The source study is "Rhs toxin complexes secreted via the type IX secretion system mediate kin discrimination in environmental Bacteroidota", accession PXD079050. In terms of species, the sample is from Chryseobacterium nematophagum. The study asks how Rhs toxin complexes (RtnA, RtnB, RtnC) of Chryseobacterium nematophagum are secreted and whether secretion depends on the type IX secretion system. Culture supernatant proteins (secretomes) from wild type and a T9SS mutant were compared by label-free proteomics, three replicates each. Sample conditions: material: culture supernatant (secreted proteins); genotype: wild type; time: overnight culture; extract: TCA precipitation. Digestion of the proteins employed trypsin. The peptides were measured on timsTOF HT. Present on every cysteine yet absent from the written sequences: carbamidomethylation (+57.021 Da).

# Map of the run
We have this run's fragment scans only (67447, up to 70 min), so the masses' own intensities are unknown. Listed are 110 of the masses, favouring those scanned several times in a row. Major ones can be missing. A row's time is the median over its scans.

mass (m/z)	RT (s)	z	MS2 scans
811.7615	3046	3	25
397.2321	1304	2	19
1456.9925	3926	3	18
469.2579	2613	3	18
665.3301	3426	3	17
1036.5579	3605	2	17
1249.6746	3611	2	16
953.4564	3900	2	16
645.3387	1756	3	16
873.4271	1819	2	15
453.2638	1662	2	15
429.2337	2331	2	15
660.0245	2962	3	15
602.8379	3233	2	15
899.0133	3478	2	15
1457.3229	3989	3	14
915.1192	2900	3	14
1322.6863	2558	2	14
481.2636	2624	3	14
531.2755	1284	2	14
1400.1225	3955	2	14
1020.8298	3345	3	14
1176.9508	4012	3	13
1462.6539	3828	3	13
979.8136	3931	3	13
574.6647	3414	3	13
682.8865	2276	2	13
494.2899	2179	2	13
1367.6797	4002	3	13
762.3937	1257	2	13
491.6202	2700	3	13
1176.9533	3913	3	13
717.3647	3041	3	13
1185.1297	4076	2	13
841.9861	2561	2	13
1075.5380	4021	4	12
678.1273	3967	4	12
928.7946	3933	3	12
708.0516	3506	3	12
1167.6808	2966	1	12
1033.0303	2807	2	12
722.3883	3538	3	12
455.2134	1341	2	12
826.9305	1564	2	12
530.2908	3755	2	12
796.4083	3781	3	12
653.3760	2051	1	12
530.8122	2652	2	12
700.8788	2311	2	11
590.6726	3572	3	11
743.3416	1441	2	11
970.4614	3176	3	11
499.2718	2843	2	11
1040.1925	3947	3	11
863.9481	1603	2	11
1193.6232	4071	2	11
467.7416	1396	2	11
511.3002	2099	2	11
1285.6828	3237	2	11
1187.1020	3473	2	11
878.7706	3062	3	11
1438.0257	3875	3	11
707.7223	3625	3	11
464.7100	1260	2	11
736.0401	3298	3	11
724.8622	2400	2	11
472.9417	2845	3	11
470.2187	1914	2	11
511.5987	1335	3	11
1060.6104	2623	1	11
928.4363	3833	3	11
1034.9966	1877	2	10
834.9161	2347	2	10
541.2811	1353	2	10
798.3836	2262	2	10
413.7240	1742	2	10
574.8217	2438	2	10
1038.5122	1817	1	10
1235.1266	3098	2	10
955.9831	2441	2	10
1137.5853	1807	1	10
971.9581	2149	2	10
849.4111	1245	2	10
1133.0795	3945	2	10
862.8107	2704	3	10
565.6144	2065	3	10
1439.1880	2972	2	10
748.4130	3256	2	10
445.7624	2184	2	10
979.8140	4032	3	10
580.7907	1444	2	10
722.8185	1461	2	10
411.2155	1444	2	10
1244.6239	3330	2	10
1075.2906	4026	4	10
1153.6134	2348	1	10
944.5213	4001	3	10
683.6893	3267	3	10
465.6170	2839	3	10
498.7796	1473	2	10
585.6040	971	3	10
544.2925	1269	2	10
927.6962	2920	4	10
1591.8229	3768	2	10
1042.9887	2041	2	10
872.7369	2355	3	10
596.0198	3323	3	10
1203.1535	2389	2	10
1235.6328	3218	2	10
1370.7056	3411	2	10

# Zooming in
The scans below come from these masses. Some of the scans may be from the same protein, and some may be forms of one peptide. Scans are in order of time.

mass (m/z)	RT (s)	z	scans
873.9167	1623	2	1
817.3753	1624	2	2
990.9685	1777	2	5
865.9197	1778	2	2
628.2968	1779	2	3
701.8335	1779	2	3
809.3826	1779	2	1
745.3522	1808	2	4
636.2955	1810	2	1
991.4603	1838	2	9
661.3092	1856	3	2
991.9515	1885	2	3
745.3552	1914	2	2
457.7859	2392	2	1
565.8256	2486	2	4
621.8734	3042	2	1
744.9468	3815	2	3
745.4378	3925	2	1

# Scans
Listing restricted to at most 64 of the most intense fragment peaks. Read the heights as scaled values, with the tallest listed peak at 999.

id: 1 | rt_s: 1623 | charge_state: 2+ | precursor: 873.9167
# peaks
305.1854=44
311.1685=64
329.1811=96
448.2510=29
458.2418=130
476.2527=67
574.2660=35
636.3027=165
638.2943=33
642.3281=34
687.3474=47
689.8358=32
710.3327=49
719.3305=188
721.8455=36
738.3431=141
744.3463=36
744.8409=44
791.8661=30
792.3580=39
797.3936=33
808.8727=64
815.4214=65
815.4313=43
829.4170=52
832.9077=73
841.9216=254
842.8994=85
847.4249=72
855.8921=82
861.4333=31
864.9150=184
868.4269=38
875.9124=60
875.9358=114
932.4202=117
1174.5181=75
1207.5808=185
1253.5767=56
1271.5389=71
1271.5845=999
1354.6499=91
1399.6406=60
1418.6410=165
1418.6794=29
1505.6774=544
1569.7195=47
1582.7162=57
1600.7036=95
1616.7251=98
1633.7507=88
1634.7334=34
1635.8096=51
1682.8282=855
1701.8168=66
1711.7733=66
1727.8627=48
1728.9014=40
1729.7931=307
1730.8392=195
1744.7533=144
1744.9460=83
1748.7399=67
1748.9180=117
Fragment ions: y3 +SAK (305.19), y7 (738.34), y9 +GH (932.42), y11 +NQ (1174.52), y12 +P (1271.58), y12^2 (636.30), y13 +F (1418.64), y14 +S (1505.68), y15 +Q (1633.75), b3 +IQS (329.18), b4 +F (476.25), b6 +PN (687.35), b15 (1600.70), y9-CH4SO (868.43), y12-CH4SO (1207.58), y12-H2O (1253.58), y13-CH4SO (1354.65), y14-H2O^2 (744.35), y14-NH3^2 (744.84), y15-NH3 (1616.73), y15-NH3^2 (808.87), b3-H2O (311.17), b4-H2O (458.24), b7-H2O (797.39), b15-H2O (1582.72), b15-H2O^2 (791.87), b15-NH3^2 (792.36), a4 (448.25), prec-H2O^2 (864.92)
Likeliest peptide: IQSFPNQGHTM[Oxidation]NASAK
How sure: 0.99

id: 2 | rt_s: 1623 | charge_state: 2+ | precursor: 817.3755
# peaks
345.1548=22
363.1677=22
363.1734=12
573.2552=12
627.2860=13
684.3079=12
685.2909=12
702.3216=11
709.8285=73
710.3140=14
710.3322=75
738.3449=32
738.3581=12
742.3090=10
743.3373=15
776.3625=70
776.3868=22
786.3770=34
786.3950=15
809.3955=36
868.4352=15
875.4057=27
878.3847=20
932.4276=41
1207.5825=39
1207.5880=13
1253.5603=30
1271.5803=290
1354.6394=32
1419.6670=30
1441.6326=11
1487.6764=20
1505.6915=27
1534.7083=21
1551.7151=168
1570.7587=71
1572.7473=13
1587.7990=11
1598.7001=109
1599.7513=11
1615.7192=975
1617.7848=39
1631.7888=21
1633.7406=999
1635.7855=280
Against scan 1, this peptide measures about 113.08 Da lighter. Recurring here: that scan's y7, y9, y12 and y14. Shifted by that mass: that scan's b4 to 363.17 (b3 here).
Fragment ions: y7 (738.34), y8 +H (875.41), y9 +G (932.43), y12 +PNQ (1271.58), y13^2 +F (709.83), y14 +S (1505.69), b3 +QSF (363.17), b6 +PNQ (702.32), y12-CH4SO (1207.58), y12-H2O (1253.56), y12-H2O^2 (627.29), y14-H2O (1487.68), b3-H2O (345.15), b6-H2O (684.31), b6-NH3 (685.29), b8-H2O (878.38), prec (1633.74), y13^2 isotope (710.33)
Likeliest peptide: QSFPNQGHTM[Oxidation]NASAK
How sure: 0.90

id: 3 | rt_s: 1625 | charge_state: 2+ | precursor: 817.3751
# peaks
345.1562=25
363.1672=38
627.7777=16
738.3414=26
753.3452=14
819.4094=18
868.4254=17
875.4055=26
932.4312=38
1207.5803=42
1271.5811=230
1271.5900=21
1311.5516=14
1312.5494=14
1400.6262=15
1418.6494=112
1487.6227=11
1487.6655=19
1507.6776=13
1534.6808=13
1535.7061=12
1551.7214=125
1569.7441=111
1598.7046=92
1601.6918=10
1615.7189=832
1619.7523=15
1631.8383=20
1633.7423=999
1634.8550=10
The same precursor as scan 2 and at about the same time. Recurring here: that scan's b3, y7, y8, y9 and y12.
Fragment ions: y7 (738.34), y8 +H (875.41), y9 +G (932.43), y12 +PNQ (1271.58), y13 +F (1418.65), y14^2 +S (753.35), b3 +QSF (363.17), b14 (1487.62), y9-CH4SO (868.43), y12-CH4SO (1207.58), y12-NH3^2 (627.78), y14-H2O (1487.67), b3-H2O (345.16), b12-H2O (1311.55), b12-NH3 (1312.55), prec (1633.74)
Likeliest peptide: QSFPNQGHTM[Oxidation]NASAK
How sure: 0.99

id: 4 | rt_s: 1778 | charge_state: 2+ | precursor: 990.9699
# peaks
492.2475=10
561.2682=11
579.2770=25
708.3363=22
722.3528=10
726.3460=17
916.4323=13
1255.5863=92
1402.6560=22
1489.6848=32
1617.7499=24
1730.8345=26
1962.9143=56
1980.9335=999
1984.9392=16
Fragment ions: y7 (722.35), y9 +GH (916.43), y12 +PNQ (1255.59), y13 +F (1402.66), y14 +S (1489.68), y15 +Q (1617.75), y16 +I (1730.83), b4 (492.25), b5 +S (579.28), b6 +F (726.35), b5-H2O (561.27), b6-H2O (708.34), prec (1980.93)
Likeliest peptide: SYIQSFPNQGHTMNASAK
How sure: 0.90

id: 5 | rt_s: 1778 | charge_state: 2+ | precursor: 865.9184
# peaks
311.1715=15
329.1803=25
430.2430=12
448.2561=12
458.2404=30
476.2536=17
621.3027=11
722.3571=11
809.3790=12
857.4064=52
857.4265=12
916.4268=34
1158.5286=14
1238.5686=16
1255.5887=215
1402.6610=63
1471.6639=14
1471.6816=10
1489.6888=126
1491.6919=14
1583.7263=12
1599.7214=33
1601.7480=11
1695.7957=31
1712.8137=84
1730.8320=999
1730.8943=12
Compared with scan 1, this peptide measures about 16.00 Da lighter. The peaks in common include that scan's b3 and b4. Shifted by that mass: scan 1's y7 to 722.36, y9 to 916.43, y11 to 1158.53, y12 to 1255.59, y13 to 1402.66.
Fragment ions: y6 (621.30), y7 +T (722.36), y9 +GH (916.43), y11 +NQ (1158.53), y12 +P (1255.59), y13 +F (1402.66), y14 +S (1489.69), y15^2 +Q (809.38), b3 +IQS (329.18), b4 +F (476.25), y12-NH3 (1238.57), y14-H2O (1471.68), y15-H2O (1599.72), b3-H2O (311.17), b4-H2O (458.24), a4 (448.26), prec-NH3^2 (857.41), prec (1730.83)
Likeliest peptide: IQSFPNQGHTMNASAK
How sure: 0.99

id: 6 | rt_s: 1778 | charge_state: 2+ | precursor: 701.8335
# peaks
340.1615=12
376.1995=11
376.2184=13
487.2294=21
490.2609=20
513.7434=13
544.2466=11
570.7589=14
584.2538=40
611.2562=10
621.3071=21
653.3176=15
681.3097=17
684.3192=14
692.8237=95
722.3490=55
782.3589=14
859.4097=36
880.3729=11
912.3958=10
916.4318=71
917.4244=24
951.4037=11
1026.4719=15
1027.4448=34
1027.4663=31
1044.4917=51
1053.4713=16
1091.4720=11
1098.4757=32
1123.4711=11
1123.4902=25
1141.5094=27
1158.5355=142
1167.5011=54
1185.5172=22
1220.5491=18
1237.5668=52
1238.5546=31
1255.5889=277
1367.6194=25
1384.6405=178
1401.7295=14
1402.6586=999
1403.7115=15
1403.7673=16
Compared with scan 5, this peptide measures about 328.17 Da lighter. The peaks in common include scan 5's y6, y7, y9, y11 and y12.
Fragment ions: y4 (376.22), y5 +N (490.26), y6 +M (621.31), y7 +T (722.35), y8 +H (859.41), y9 +G (916.43), y10 +Q (1044.49), y11 +N (1158.54), y12 +P (1255.59), b4 (487.23), b5 +G (544.25), b6 +H (681.31), b7 +T (782.36), b9 +MN (1027.44), b10 +A (1098.48), b11 +S (1185.52), y10-H2O (1026.47), y10-NH3 (1027.47), y10-H2O^2 (513.74), y11-NH3 (1141.51), y11-H2O^2 (570.76), y12-H2O (1237.57), b11-H2O (1167.50), b11-H2O^2 (584.25), b12-H2O (1238.55), a6 (653.32), prec-H2O^2 (692.82), prec (1402.66), int PNQ (340.16)
Likeliest peptide: FPNQGHTMNASAK
How sure: 0.99

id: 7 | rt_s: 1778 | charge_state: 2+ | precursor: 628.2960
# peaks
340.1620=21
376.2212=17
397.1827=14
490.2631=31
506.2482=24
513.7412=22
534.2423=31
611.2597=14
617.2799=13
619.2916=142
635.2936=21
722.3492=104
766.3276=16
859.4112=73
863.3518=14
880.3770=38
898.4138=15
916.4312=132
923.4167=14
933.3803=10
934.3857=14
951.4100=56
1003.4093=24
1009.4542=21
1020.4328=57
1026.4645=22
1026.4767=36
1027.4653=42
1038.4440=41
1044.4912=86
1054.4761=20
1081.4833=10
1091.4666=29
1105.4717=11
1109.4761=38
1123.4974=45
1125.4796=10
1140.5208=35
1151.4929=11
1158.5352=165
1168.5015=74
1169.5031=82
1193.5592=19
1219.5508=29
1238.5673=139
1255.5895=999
Compared with scan 6, the neutral mass is about 147.07 Da lighter. Recurring here: that scan's y4, y5, y7, y8, y9, y10 and y11. Shifted by that mass: that scan's b4 to 340.16 (b3 here), b6 to 534.24 (b5 here), b7 to 635.29 (b6 here), b9 to 880.38 (b8 here), b10 to 951.41 (b9 here).
Fragment ions: y4 (376.22), y5 +N (490.26), y7 +TM (722.35), y8 +H (859.41), y9 +G (916.43), y10 +Q (1044.49), y11 +N (1158.54), b3 +PNQ (340.16), b4 +G (397.18), b5 +H (534.24), b6 +T (635.29), b7 +M (766.33), b8 +N (880.38), b9 +A (951.41), b10 +S (1038.44), b11 +A (1109.48), y9-H2O (898.41), y10-H2O (1026.48), y10-NH3 (1027.47), y10-H2O^2 (513.74), y11-H2O (1140.52), b6-H2O (617.28), b8-NH3 (863.35), b9-NH3 (934.39), b10-H2O (1020.43), b11-H2O (1091.47), a5 (506.25), a9 (923.42), a11 (1081.48), prec-H2O^2 (619.29), prec (1255.59)
Likeliest peptide: PNQGHTMNASAK
How sure: 0.99

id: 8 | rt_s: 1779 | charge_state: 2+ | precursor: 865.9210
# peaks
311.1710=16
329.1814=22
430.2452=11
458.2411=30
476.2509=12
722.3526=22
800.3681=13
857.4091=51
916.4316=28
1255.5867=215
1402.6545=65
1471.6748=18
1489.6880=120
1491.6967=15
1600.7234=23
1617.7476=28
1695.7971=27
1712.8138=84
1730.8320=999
Same precursor as scan 5 and at about the same time. Recurring here: scan 5's b3, b4, y7, y9, y12, y13 and y14.
Fragment ions: y7 (722.35), y9 +GH (916.43), y12 +PNQ (1255.59), y13 +F (1402.65), y14 +S (1489.69), y15 +Q (1617.75), b3 +IQS (329.18), b4 +F (476.25), y14-H2O (1471.67), y15-NH3 (1600.72), y15-H2O^2 (800.37), b3-H2O (311.17), b4-H2O (458.24), prec-NH3^2 (857.41), prec (1730.83)
Likeliest peptide: IQSFPNQGHTMNASAK
How sure: 0.90

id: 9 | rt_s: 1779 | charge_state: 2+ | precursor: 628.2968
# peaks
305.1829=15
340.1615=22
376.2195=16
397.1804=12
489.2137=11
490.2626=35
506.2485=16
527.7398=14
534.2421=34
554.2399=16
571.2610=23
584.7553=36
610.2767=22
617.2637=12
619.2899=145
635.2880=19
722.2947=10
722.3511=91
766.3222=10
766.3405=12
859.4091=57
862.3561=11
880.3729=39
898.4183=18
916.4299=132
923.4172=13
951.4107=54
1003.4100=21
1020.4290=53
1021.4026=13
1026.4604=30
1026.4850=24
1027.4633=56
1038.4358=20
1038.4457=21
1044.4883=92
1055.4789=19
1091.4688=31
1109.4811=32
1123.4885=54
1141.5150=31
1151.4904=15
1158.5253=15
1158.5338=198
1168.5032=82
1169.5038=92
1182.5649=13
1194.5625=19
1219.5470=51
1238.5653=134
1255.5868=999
The same precursor as scan 7 and at about the same time. The peaks in common include that scan's b11, y4, y5, y7, y8, y9, y10 and y11.
Fragment ions: y3 +SAK (305.18), y4 +A (376.22), y5 +N (490.26), y7 +TM (722.35), y8 +H (859.41), y9 +G (916.43), y10 +Q (1044.49), y11 +N (1158.53), b3 +PNQ (340.16), b4 +G (397.18), b5 +H (534.24), b6 +T (635.29), b8 +MN (880.37), b9 +A (951.41), b10 +S (1038.45), b11 +A (1109.48), y9-H2O (898.42), y10-H2O (1026.49), y10-NH3 (1027.46), y11-NH3 (1141.52), y11-NH3^2 (571.26), b8-H2O (862.36), b10-H2O (1020.43), b11-H2O (1091.47), a5 (506.25), a9 (923.42), prec-H2O^2 (619.29), prec (1255.59)
Likeliest peptide: PNQGHTMNASAK
How sure: 0.99

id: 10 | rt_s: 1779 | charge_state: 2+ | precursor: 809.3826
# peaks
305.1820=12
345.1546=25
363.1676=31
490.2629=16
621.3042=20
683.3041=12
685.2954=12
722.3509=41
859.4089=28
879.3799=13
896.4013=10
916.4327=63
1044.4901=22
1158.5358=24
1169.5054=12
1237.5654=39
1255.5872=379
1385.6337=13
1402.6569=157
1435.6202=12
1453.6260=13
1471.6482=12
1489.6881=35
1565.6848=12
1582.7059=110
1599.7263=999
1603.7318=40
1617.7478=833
Compared with scan 3, this peptide measures about 15.98 Da lighter. The peaks in common include that scan's b3. Moved by the same mass: that scan's b14 to 1471.65, y7 to 722.35, y8 to 859.41, y9 to 916.43, y12 to 1255.59.
Fragment ions: y3 +SAK (305.18), y5 +NA (490.26), y6 +M (621.30), y7 +T (722.35), y8 +H (859.41), y9 +G (916.43), y10 +Q (1044.49), y11 +N (1158.54), y12 +P (1255.59), y13 +F (1402.66), y14 +S (1489.69), b3 +QSF (363.17), b8 (896.40), b14 (1471.65), y12-H2O (1237.57), y13-NH3 (1385.63), b3-H2O (345.15), b6-NH3 (685.30), b8-NH3 (879.38), b14-H2O (1453.63), prec (1617.75)
Likeliest peptide: QSFPNQGHTMNASAK
How sure: 0.99

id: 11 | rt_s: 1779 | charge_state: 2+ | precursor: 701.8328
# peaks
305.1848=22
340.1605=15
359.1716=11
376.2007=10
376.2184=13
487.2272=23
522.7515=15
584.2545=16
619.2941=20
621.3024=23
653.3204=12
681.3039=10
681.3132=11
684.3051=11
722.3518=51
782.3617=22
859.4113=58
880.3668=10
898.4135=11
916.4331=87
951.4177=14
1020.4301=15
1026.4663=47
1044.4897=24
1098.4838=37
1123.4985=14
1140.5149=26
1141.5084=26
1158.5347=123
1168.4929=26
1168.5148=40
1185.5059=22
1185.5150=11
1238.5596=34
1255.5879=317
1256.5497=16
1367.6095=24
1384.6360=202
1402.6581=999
The same precursor as scan 6 and at about the same time. The peaks in common include that scan's y4, y6, y7, y8, y9, y10, y11 and y12.
Fragment ions: y3 +SAK (305.18), y4 +A (376.22), y6 +MN (621.30), y7 +T (722.35), y8 +H (859.41), y9 +G (916.43), y10 +Q (1044.49), y10^2 (522.75), y11 +N (1158.53), y12 +P (1255.59), b3 +FPN (359.17), b4 +Q (487.23), b6 +GH (681.31), b7 +T (782.36), b10 +MNA (1098.48), b11 +S (1185.52), b12 +A (1256.55), y9-H2O (898.41), y11-H2O (1140.51), y11-NH3 (1141.51), y12-H2O^2 (619.29), b11-NH3 (1168.49), b11-H2O^2 (584.25), a6 (653.32), prec (1402.66), int PNQ (340.16)
Likeliest peptide: FPNQGHTMNASAK
How sure: 0.99

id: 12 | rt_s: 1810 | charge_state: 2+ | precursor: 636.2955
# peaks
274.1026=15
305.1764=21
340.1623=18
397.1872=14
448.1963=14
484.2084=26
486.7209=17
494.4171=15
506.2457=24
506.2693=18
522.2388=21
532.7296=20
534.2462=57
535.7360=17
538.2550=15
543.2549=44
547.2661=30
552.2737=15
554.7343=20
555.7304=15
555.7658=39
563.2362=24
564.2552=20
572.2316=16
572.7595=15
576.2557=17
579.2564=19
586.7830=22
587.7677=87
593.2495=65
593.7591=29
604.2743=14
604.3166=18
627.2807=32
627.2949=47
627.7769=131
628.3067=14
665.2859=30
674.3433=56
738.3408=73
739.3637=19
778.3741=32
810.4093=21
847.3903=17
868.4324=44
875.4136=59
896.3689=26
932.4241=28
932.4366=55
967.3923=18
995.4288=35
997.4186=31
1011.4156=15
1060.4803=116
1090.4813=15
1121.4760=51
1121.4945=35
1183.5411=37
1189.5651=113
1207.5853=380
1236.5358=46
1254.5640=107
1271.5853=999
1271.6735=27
Against scan 9, this peptide measures about 16.00 Da heavier. The peaks in common include scan 9's b3, b4, b5 and y3. Shifted by that mass: that scan's b8 to 896.37, b9 to 967.39, y7 to 738.34, y8 to 875.41, y9 to 932.42.
Fragment ions: y3 +SAK (305.18), y7 (738.34), y8 +H (875.41), y9 +G (932.42), y10 +Q (1060.48), y11^2 +N (587.77), b3 +PNQ (340.16), b4 +G (397.19), b5 +H (534.25), b8 +TM[Oxidation]N (896.37), b9 +A (967.39), b9^2 (484.21), b11^2 +SA (563.24), y7-CH4SO (674.34), y9-CH4SO (868.43), y10-NH3^2 (522.24), y11-CH4SO^2 (555.77), y11-NH3^2 (579.26), b11-NH3^2 (554.73), a5 (506.25), prec-H2O^2 (627.29), prec-NH3^2 (627.78), prec (1271.59)
Likeliest peptide: PNQGHTM[Oxidation]NASAK
How sure: 0.99

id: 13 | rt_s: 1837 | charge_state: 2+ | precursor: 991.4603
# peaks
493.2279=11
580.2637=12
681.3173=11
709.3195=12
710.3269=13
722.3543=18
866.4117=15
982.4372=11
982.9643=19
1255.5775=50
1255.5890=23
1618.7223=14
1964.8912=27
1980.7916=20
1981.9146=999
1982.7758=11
Compared with scan 4, the neutral mass is about 0.98 Da heavier. Shared peaks include scan 4's y7 and y12. Shifted by that mass: that scan's b4 to 493.23, b5 to 580.26, y15 to 1618.72.
Fragment ions: y7 (722.35), y12 (1255.59), y15 +Q[Deamidated]SF (1618.72), y16^2 +I (866.41), b4 (493.23), b5 +S (580.26), b12^2 (681.32), b6-H2O (709.32), prec (1981.91)
Likeliest peptide: SYIQ[Deamidated]SFPNQGHTMNASAK
How sure: 0.90

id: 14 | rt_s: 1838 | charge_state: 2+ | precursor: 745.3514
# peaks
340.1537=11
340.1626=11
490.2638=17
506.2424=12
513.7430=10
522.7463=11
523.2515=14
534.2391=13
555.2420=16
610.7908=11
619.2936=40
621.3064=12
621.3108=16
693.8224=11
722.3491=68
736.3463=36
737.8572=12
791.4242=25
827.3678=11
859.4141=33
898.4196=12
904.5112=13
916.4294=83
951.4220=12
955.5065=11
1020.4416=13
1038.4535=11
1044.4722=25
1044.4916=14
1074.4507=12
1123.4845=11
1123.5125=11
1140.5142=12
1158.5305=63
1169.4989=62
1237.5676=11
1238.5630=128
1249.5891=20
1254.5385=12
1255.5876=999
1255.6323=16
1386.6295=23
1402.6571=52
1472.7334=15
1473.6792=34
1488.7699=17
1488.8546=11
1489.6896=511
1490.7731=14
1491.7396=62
Compared with scan 6, the neutral mass is about 87.04 Da heavier. Shared peaks include scan 6's y5, y6, y7, y8, y9, y10, y11 and y12.
Fragment ions: y5 (490.26), y6 +M (621.31), y7 +T (722.35), y8 +H (859.41), y9 +G (916.43), y10 +Q (1044.49), y10^2 (522.75), y11 +N (1158.53), y12 +P (1255.59), y13 +F (1402.66), y9-H2O (898.42), y10-H2O^2 (513.74), y11-H2O (1140.51), y12-H2O (1237.57), y12-NH3 (1238.56), y12-H2O^2 (619.29), b12-H2O (1254.54), prec-H2O^2 (736.35), prec (1489.69), int PNQ (340.16), int PNQGH (534.24), y10^2 isotope (523.25)
Likeliest peptide: SFPNQGHTMNASAK
How sure: 0.99

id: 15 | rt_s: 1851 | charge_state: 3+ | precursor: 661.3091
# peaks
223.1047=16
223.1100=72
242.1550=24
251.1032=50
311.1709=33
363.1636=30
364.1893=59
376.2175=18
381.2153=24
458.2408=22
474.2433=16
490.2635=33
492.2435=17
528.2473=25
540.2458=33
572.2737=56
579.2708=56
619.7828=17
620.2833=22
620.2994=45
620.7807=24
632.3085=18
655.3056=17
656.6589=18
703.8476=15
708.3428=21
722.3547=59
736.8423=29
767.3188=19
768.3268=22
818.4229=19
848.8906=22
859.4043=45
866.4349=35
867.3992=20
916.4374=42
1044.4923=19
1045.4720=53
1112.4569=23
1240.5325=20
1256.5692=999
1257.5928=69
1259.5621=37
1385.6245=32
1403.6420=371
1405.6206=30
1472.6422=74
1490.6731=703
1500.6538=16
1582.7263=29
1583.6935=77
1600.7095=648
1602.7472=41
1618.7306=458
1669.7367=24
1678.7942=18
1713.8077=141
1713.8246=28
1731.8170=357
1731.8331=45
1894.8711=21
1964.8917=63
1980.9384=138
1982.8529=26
Relative to scan 4, the neutral mass is about 0.98 Da heavier. Shared peaks include that scan's b4, b5, y7 and y9. Moved by the same mass: scan 4's y12 to 1256.57, y13 to 1403.64, y14 to 1490.67, y15 to 1618.73, y16 to 1731.82.
Fragment ions: y4 (376.22), y5 +N (490.26), y7 +TM (722.35), y8 +H (859.40), y9 +G (916.44), y10 +Q[Deamidated] (1045.47), y12 +PN (1256.57), y13 +F (1403.64), y14 +S (1490.67), y15 +Q (1618.73), y15^3 (540.25), y16 +I (1731.82), y17 +Y (1894.87), b2 +SY (251.10), b3 +I (364.19), b4 +Q (492.24), b5 +S (579.27), y12-H2O^2 (619.78), y12-NH3^2 (620.28), y13-H2O (1385.62), y14-H2O (1472.64), y14-H2O^2 (736.84), y15-H2O (1600.71), y16-H2O (1713.81), b4-H2O (474.24), b6-H2O (708.34), a2 (223.11), prec-H2O^3 (655.31), y12-NH3^2 isotope (620.78)
Likeliest peptide: SYIQSFPNQ[Deamidated]GHTMNASAK
How sure: 0.55
Lower-ranked matches: SYIQSFPN[Deamidated]QGHTMNASAK (prob. 0.40)

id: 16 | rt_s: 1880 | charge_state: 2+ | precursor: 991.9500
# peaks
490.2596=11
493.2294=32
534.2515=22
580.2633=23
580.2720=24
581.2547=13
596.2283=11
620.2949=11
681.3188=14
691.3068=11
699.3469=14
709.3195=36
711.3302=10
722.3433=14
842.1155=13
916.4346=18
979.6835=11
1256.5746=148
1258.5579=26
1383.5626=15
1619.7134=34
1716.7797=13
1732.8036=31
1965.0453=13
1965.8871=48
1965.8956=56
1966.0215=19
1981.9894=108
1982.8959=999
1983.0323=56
Relative to scan 13, the neutral mass is about 0.98 Da heavier. Recurring here: scan 13's b4, b5 and y7. Moved by the same mass: that scan's y12 to 1256.57, y15 to 1619.71.
Fragment ions: y5 (490.26), y7 +TM (722.34), y9 +GH (916.43), y12 +PNQ[Deamidated] (1256.57), y15 +Q[Deamidated]SF (1619.71), y16 +I (1732.80), b4 (493.23), b5 +S (580.26), b6-H2O (709.32), prec (1982.90)
Likeliest peptide: SYIQ[Deamidated]SFPNQ[Deamidated]GHTMNASAK
How sure: 0.55
Lower-ranked matches: SYIQ[Deamidated]SFPN[Deamidated]QGHTMNASAK (prob. 0.35)

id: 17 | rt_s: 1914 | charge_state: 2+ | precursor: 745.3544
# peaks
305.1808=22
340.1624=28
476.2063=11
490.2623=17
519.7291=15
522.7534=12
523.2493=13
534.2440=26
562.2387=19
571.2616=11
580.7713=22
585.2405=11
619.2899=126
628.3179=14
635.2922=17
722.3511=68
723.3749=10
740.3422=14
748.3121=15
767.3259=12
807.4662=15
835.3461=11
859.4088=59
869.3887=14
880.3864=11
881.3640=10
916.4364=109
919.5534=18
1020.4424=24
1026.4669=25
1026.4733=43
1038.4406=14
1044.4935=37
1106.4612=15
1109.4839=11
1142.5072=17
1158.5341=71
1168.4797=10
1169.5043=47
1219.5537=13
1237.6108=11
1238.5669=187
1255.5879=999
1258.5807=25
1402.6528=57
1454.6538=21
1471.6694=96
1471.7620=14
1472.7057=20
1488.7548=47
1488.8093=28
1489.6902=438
Same precursor as scan 14. Shared peaks include scan 14's y7, y8, y9, y10, y10^2, y11, y12 and y13.
Fragment ions: y3 +SAK (305.18), y5 +NA (490.26), y7 +TM (722.35), y8 +H (859.41), y9 +G (916.44), y10 +Q (1044.49), y10^2 (522.75), y11 +N (1158.53), y12 +P (1255.59), y13 +F (1402.65), b8 (869.39), y10-H2O (1026.47), y11-NH3^2 (571.26), y12-NH3 (1238.57), y12-H2O^2 (619.29), b11-NH3 (1168.48), prec (1489.69), int PNQ (340.16), int PNQGH (534.24), int PNQGHT (635.29)
Likeliest peptide: SFPNQGHTMNASAK
How sure: 0.99

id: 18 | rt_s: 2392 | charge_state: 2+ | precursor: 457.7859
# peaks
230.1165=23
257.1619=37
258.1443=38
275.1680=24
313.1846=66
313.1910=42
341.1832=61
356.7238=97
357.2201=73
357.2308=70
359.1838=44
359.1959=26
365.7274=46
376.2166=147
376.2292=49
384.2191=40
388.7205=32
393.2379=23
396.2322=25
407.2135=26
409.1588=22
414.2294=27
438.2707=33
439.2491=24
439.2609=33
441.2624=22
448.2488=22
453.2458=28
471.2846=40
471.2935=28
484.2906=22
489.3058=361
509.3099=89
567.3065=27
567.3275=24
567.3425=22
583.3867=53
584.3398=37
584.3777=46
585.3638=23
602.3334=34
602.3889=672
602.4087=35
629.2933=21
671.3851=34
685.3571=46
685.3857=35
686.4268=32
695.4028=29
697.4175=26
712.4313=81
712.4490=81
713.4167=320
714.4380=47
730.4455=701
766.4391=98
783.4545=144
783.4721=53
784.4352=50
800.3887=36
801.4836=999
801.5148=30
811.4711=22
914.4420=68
Fragment ions: y2 +QK (275.17), y3 +T (376.22), y4 +L (489.31), y5 +I (602.39), y6 +Q (730.45), y6^2 (365.73), y7 +A (801.48), b3 +IAQ (313.18), y2-H2O (257.16), y2-NH3 (258.14), y3-NH3 (359.20), y4-H2O (471.29), y5-H2O (584.38), y5-NH3 (585.36), y6-H2O (712.43), y6-NH3 (713.42), y6-H2O^2 (356.72), y6-NH3^2 (357.22), y7-H2O (783.47)
Likeliest peptide: IAQILTQK
How sure: 0.99

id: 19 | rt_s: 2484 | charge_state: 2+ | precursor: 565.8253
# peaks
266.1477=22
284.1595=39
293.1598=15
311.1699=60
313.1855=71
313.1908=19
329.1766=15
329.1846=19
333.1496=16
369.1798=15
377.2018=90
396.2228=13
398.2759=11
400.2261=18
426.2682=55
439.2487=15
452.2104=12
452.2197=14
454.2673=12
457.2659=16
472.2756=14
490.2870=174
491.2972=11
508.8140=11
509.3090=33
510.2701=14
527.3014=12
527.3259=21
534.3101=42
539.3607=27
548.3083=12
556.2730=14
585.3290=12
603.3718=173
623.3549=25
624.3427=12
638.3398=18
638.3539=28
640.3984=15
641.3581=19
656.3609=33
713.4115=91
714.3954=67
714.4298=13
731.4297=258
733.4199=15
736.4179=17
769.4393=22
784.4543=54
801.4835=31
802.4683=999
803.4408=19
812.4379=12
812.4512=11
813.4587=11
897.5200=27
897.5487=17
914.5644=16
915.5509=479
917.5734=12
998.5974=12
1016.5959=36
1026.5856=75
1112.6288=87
Fragment ions: y3 +TQ[Deamidated]K (377.20), y4 +L (490.29), y5 +I (603.37), y6 +Q (731.43), y7 +A (802.47), y8 +I (915.55), y9 +T (1016.60), b3 +NTI (329.18), b6 +AQI (641.36), y4-H2O (472.28), y6-H2O (713.41), y6-NH3 (714.40), y7-H2O (784.45), y8-H2O (897.55), y9-H2O (998.60), b3-H2O (311.17), b5-H2O (510.27), b6-H2O (623.35), b6-NH3 (624.34), int IAQ (313.19), int IAQI (426.27), int ILTQ[Deamidated] (457.27)
Likeliest peptide: NTIAQILTQ[Deamidated]K
How sure: 0.98

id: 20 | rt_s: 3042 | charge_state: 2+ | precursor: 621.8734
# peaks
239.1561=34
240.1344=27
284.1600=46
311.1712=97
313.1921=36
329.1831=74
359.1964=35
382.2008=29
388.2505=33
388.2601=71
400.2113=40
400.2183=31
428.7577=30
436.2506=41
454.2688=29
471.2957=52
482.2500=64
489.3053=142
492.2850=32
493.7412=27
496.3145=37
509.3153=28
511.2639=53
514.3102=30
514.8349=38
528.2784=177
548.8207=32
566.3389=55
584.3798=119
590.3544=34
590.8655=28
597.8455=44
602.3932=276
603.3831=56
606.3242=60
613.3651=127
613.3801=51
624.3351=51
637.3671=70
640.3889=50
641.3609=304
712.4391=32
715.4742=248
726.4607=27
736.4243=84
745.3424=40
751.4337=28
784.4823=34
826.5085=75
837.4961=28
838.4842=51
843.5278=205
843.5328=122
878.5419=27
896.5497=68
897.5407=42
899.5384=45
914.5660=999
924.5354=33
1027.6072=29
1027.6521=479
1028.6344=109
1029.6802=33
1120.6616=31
Relative to scan 19, the neutral mass is about 112.10 Da heavier. The peaks in common include that scan's b3 and b6. Moved by the same mass: scan 19's y3 to 489.31 (y4 here), y4 to 602.39 (y5 here), y5 to 715.47 (y6 here), y6 to 843.53 (y7 here), y7 to 914.57 (y8 here).
Fragment ions: y3 +QKL (388.26), y4 +T (489.31), y5 +L (602.39), y6 +I (715.47), y7 +Q (843.53), y8 +A (914.57), y9 +I (1027.65), b3 +NTI (329.18), b4 +A (400.22), b5 +Q (528.28), b6 +I (641.36), y4-H2O (471.30), y5-H2O (584.38), y7-NH3 (826.51), y8-H2O (896.55), y8-NH3 (897.54), b3-H2O (311.17), b6-NH3 (624.34), b7-H2O (736.42), b8-H2O (837.50), prec-NH3^2 (613.37)
Likeliest peptide: NTIAQILTQKL
How sure: 0.99

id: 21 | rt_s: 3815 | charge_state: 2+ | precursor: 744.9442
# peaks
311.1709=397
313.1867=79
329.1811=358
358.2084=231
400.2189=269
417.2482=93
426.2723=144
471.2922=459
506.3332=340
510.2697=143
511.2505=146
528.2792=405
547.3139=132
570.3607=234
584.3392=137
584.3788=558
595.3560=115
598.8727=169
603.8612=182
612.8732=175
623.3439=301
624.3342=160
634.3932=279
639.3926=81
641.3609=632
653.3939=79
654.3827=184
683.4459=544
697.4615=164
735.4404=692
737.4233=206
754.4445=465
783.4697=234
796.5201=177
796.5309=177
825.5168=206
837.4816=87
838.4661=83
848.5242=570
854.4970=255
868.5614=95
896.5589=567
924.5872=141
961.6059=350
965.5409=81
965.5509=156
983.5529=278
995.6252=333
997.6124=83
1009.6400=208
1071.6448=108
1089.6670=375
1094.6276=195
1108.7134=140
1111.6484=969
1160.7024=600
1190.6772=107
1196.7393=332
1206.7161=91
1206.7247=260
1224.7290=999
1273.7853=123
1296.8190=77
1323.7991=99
Compared with scan 20, this peptide measures about 246.14 Da heavier. Recurring here: scan 20's b3, b4, b5 and b6. Shifted by that mass: that scan's y3 to 634.39 (y5 here), y4 to 735.44 (y6 here), y5 to 848.52 (y7 here), y6 to 961.61 (y8 here), y7 to 1089.67 (y9 here).
Fragment ions: y4 (506.33), y5 +Q (634.39), y6 +T (735.44), y7 +L (848.52), y8 +I (961.61), y9 +Q (1089.67), y10 +A (1160.70), y11 +I (1273.79), b3 +NTI (329.18), b4 +A (400.22), b5 +Q (528.28), b6 +I (641.36), b7 +L (754.44), b9 +TQ (983.55), b10 +K (1111.65), b11 +L (1224.73), b11^2 (612.87), b12 +V (1323.80), b3-H2O (311.17), b5-H2O (510.27), b5-NH3 (511.25), b6-NH3 (624.33), b7-NH3 (737.42), b8-H2O (837.48), b8-NH3 (838.47), b9-H2O (965.54), b10-NH3 (1094.63), b11-H2O (1206.72), b11-H2O^2 (603.86), b12-H2O^2 (653.39), a11 (1196.74), int IAQ (313.19), int TQK (358.21), int IAQI (426.27), int LTQK (471.29)
Likeliest peptide: NTIAQILTQKLVF
How sure: 0.99

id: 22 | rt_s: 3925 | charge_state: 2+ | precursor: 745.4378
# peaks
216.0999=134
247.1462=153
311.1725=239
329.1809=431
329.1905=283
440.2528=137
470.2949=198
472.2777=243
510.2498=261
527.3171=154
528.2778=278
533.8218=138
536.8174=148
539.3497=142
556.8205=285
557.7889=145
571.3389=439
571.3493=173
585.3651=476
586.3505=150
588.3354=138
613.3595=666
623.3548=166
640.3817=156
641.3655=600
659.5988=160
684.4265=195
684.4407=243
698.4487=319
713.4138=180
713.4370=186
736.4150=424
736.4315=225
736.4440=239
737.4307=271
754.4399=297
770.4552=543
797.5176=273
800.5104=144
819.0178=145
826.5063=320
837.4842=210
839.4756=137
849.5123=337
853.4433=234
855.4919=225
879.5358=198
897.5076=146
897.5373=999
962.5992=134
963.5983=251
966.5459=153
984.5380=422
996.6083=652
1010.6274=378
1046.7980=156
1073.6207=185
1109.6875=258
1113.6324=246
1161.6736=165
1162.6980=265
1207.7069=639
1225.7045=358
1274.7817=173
Against scan 21, the neutral mass is about 0.99 Da heavier. The peaks in common include that scan's b3, b5, b6 and b7. Moved by the same mass, divided by the ion's charge: that scan's b9 to 984.54, b11 to 1225.70, b11^2 to 613.36, y6 to 736.43, y7 to 849.51.
Fragment ions: y6 (736.43), y7 +L (849.51), y8 +I (962.60), y10 +AQ (1161.67), y11 +I (1274.78), b2 +NT (216.10), b3 +I (329.18), b5 +AQ (528.28), b6 +I (641.37), b7 +L (754.44), b8 +T (855.49), b9 +Q[Deamidated] (984.54), b10^2 +K (556.82), b11 +L (1225.70), b11^2 (613.36), y2-H2O (247.15), y9-NH3 (1073.62), y9-H2O^2 (536.82), b3-H2O (311.17), b6-H2O (623.35), b7-NH3 (737.43), b8-H2O (837.48), b11-H2O (1207.71), int Q[Deamidated]KLV (470.29), int LTQ[Deamidated]K (472.28)
Likeliest peptide: NTIAQILTQ[Deamidated]KLVF
How sure: 0.90

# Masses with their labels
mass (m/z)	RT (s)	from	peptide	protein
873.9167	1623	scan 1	IQSFPNQGHTM[Oxidation]NASAK	Alpha/beta hydrolase (A0A3M7LG72)
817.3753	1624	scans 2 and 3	QSFPNQGHTM[Oxidation]NASAK	Alpha/beta hydrolase (A0A3M7LG72)
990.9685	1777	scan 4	SYIQSFPNQGHTMNASAK	Alpha/beta hydrolase (A0A3M7LG72)
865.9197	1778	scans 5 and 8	IQSFPNQGHTMNASAK	Alpha/beta hydrolase (A0A3M7LG72)
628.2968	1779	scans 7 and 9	PNQGHTMNASAK	Alpha/beta hydrolase (A0A3M7LG72)
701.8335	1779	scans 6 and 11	FPNQGHTMNASAK	Alpha/beta hydrolase (A0A3M7LG72)
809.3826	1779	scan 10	QSFPNQGHTMNASAK	Alpha/beta hydrolase (A0A3M7LG72)
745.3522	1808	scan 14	SFPNQGHTMNASAK	Alpha/beta hydrolase (A0A3M7LG72)
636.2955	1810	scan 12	PNQGHTM[Oxidation]NASAK	Alpha/beta hydrolase (A0A3M7LG72)
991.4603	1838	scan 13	SYIQ[Deamidated]SFPNQGHTMNASAK	Alpha/beta hydrolase (A0A3M7LG72)
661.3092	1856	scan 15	SYIQSFPNQ[Deamidated]GHTMNASAK (site uncertain)	Alpha/beta hydrolase (A0A3M7LG72)
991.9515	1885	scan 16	SYIQ[Deamidated]SFPNQ[Deamidated]GHTMNASAK (site uncertain)	Alpha/beta hydrolase (A0A3M7LG72)
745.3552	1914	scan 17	SFPNQGHTMNASAK	Alpha/beta hydrolase (A0A3M7LG72)
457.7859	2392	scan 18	IAQILTQK	Alpha/beta hydrolase (A0A3M7LG72)
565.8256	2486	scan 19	NTIAQILTQ[Deamidated]K	Alpha/beta hydrolase (A0A3M7LG72)
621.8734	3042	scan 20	NTIAQILTQKL	Alpha/beta hydrolase (A0A3M7LG72)
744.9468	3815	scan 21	NTIAQILTQKLVF	Alpha/beta hydrolase (A0A3M7LG72)
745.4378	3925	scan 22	NTIAQILTQ[Deamidated]KLVF	Alpha/beta hydrolase (A0A3M7LG72)

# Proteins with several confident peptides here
- Scans 1, 2, 3, 4, 5, 6, 7, 8, 9, 10, 11, 12, 13, 14, 15, 16, 17, 18, 19, 20, 21 and 22: 10 peptides of Alpha/beta hydrolase (D1632_03905, A0A3M7LG72). These scans cover residues 285-315 of its 315 residues.